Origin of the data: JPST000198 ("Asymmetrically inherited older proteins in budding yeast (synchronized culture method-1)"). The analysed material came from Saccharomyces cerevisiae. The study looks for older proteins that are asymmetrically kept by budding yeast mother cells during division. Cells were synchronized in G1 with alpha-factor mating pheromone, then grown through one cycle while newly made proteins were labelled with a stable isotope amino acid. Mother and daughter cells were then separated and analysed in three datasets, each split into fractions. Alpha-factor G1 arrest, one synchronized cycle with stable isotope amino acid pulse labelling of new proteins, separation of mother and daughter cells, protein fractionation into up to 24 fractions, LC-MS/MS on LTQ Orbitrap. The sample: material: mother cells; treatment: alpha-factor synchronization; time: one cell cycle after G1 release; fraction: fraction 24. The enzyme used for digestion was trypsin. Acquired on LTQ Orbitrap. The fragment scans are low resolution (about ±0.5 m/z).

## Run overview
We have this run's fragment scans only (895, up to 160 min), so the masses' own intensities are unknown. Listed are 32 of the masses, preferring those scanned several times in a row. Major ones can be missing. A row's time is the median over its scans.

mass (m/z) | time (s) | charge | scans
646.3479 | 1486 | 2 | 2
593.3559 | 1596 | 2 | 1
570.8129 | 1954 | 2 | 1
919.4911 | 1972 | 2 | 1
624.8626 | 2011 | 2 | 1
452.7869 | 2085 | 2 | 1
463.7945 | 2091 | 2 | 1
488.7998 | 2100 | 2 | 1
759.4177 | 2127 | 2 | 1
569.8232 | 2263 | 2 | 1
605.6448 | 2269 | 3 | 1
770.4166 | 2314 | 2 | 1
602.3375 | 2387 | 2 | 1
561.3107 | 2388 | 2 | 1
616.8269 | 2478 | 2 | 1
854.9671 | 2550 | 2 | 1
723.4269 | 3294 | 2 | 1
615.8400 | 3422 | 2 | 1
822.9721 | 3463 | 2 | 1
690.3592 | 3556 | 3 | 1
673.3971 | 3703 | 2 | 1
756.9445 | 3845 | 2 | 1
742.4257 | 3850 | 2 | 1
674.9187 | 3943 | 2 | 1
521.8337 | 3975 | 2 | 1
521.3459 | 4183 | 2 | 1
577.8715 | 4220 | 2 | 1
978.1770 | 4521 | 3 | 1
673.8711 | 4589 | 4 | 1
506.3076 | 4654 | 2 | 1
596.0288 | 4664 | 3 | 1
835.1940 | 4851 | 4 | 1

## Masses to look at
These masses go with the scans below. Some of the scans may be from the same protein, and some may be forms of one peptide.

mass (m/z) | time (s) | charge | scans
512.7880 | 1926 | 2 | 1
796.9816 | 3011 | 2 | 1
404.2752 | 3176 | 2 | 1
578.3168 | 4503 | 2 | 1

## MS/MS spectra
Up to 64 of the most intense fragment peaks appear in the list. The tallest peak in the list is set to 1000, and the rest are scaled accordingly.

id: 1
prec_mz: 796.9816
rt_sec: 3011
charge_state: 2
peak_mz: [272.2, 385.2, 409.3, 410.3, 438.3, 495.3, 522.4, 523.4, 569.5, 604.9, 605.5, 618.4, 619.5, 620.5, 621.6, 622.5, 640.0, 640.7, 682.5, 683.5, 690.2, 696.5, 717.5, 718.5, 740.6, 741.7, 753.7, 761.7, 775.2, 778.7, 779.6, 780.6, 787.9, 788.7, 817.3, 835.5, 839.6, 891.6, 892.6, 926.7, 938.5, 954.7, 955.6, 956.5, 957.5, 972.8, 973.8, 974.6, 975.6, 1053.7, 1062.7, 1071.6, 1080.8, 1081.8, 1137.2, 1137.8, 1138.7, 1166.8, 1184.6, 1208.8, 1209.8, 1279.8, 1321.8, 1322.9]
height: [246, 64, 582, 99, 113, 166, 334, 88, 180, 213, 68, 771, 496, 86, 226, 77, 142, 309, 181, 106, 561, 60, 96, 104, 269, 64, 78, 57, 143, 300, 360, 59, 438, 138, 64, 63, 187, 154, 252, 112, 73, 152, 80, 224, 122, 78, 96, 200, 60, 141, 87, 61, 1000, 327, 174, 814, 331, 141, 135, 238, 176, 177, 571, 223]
Candidate: TIVAAGPGSVLVIHPR(+6.02), 0.99
Protein: Coatomer subunit alpha (COP1, P53622)
Fragment assignments: 569.5 y11(2+); 604.9 y12(2+); 640.7 y13(2+); 690.2 y14(2+); 740.6 y6; 741.7 y6 13C; 787.9 parent-H2O(2+); 835.5 b10-H2O; 839.6 y7; 926.7 y8; 1080.8 y10; 1081.8 y10 13C; 1137.8 y11; 1138.7 y11 13C; 1208.8 y12; 1209.8 y12 13C; 1279.8 y13

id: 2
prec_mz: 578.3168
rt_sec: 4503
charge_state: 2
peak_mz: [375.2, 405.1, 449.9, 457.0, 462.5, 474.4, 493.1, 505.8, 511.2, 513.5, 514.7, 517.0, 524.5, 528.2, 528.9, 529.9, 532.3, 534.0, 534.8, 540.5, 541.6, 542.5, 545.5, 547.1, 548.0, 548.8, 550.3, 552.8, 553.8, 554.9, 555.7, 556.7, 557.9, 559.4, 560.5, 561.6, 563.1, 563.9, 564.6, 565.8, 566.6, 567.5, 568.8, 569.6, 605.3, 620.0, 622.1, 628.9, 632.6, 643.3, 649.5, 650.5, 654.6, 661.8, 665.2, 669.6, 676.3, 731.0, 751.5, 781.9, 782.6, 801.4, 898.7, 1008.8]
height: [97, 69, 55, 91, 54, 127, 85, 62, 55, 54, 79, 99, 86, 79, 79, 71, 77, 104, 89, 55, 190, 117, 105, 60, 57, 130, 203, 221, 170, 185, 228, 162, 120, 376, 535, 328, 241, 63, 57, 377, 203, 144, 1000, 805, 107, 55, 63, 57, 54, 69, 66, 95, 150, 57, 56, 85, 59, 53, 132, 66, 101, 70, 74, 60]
Candidate: VVFSPIHSNR, 0.90
Protein: Pantothenate kinase CAB1 (CAB1, Q04430)
Fragment assignments: 528.9 y9(2+); 643.3 b6

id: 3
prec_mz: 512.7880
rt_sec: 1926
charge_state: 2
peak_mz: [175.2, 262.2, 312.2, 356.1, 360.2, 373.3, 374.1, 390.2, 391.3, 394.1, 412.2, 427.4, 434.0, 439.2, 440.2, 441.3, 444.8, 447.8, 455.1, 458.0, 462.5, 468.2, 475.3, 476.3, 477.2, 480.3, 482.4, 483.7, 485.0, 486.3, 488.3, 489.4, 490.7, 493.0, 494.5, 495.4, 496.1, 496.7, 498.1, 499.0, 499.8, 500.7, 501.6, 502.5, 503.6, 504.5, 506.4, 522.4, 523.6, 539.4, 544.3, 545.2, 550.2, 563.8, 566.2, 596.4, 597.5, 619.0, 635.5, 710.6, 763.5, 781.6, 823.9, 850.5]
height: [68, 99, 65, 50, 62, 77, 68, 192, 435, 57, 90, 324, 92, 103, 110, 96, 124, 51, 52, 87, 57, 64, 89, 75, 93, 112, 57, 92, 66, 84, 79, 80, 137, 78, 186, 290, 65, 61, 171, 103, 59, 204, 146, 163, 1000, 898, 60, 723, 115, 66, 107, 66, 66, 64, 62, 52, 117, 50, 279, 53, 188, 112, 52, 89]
Candidate: FNQIPLHR, 0.99
Protein: Probable 26S proteasome regulatory subunit p28 (NAS6, P50086)
Fragment assignments: 175.2 y1; 262.2 b2; 312.2 y2; 373.3 b3-NH3; 390.2 b3; 475.3 a4; 486.3 b4-NH3; 503.6 parent-H2O(2+); 522.4 y4; 635.5 y5; 763.5 y6; 850.5 b7

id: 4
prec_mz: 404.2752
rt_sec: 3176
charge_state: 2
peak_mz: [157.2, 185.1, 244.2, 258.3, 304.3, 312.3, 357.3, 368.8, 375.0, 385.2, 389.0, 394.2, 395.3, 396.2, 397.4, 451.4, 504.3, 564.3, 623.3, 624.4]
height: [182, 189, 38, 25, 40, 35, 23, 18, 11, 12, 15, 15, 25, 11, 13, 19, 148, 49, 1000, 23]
Candidate: KPPKIPK, 0.85
Protein: Pre-rRNA-processing protein FHL1 (FHL1, P39521)
Fragment assignments: 244.2 y2; 357.3 y3; 395.3 parent-H2O(2+); 451.4 b4; 564.3 b5

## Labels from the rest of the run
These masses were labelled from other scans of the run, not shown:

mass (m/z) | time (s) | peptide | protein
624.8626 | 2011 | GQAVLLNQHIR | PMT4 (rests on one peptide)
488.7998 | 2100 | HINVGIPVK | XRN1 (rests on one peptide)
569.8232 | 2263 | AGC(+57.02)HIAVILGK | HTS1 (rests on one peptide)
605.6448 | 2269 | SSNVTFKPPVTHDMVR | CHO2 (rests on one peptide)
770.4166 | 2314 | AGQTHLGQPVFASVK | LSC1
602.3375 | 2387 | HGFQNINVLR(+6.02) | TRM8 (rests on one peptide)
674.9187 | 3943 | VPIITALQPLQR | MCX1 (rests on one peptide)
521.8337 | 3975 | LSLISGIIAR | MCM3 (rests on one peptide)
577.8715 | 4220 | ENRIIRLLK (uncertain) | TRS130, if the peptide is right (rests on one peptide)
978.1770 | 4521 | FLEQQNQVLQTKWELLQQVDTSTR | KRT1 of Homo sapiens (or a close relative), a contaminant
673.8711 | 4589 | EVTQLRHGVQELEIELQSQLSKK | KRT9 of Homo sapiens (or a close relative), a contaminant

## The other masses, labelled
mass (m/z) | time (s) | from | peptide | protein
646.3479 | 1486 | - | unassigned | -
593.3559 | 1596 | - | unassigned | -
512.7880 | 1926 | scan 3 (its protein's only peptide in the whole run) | FNQIPLHR | NAS6 (rests on one peptide)
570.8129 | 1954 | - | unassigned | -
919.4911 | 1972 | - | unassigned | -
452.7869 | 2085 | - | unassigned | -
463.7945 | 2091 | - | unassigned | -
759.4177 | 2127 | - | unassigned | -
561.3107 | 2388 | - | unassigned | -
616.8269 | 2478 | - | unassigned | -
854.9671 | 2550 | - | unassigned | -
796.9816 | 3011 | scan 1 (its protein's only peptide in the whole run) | TIVAAGPGSVLVIHPR(+6.02) | COP1 (rests on one peptide)
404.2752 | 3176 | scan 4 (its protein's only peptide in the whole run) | KPPKIPK | FHL1 (rests on one peptide)
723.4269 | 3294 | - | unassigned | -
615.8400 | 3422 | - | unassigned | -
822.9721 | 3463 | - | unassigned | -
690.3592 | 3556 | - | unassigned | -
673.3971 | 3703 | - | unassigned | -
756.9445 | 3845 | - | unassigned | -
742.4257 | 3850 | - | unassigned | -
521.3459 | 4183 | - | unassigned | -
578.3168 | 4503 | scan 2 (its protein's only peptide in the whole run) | VVFSPIHSNR | CAB1 (rests on one peptide)
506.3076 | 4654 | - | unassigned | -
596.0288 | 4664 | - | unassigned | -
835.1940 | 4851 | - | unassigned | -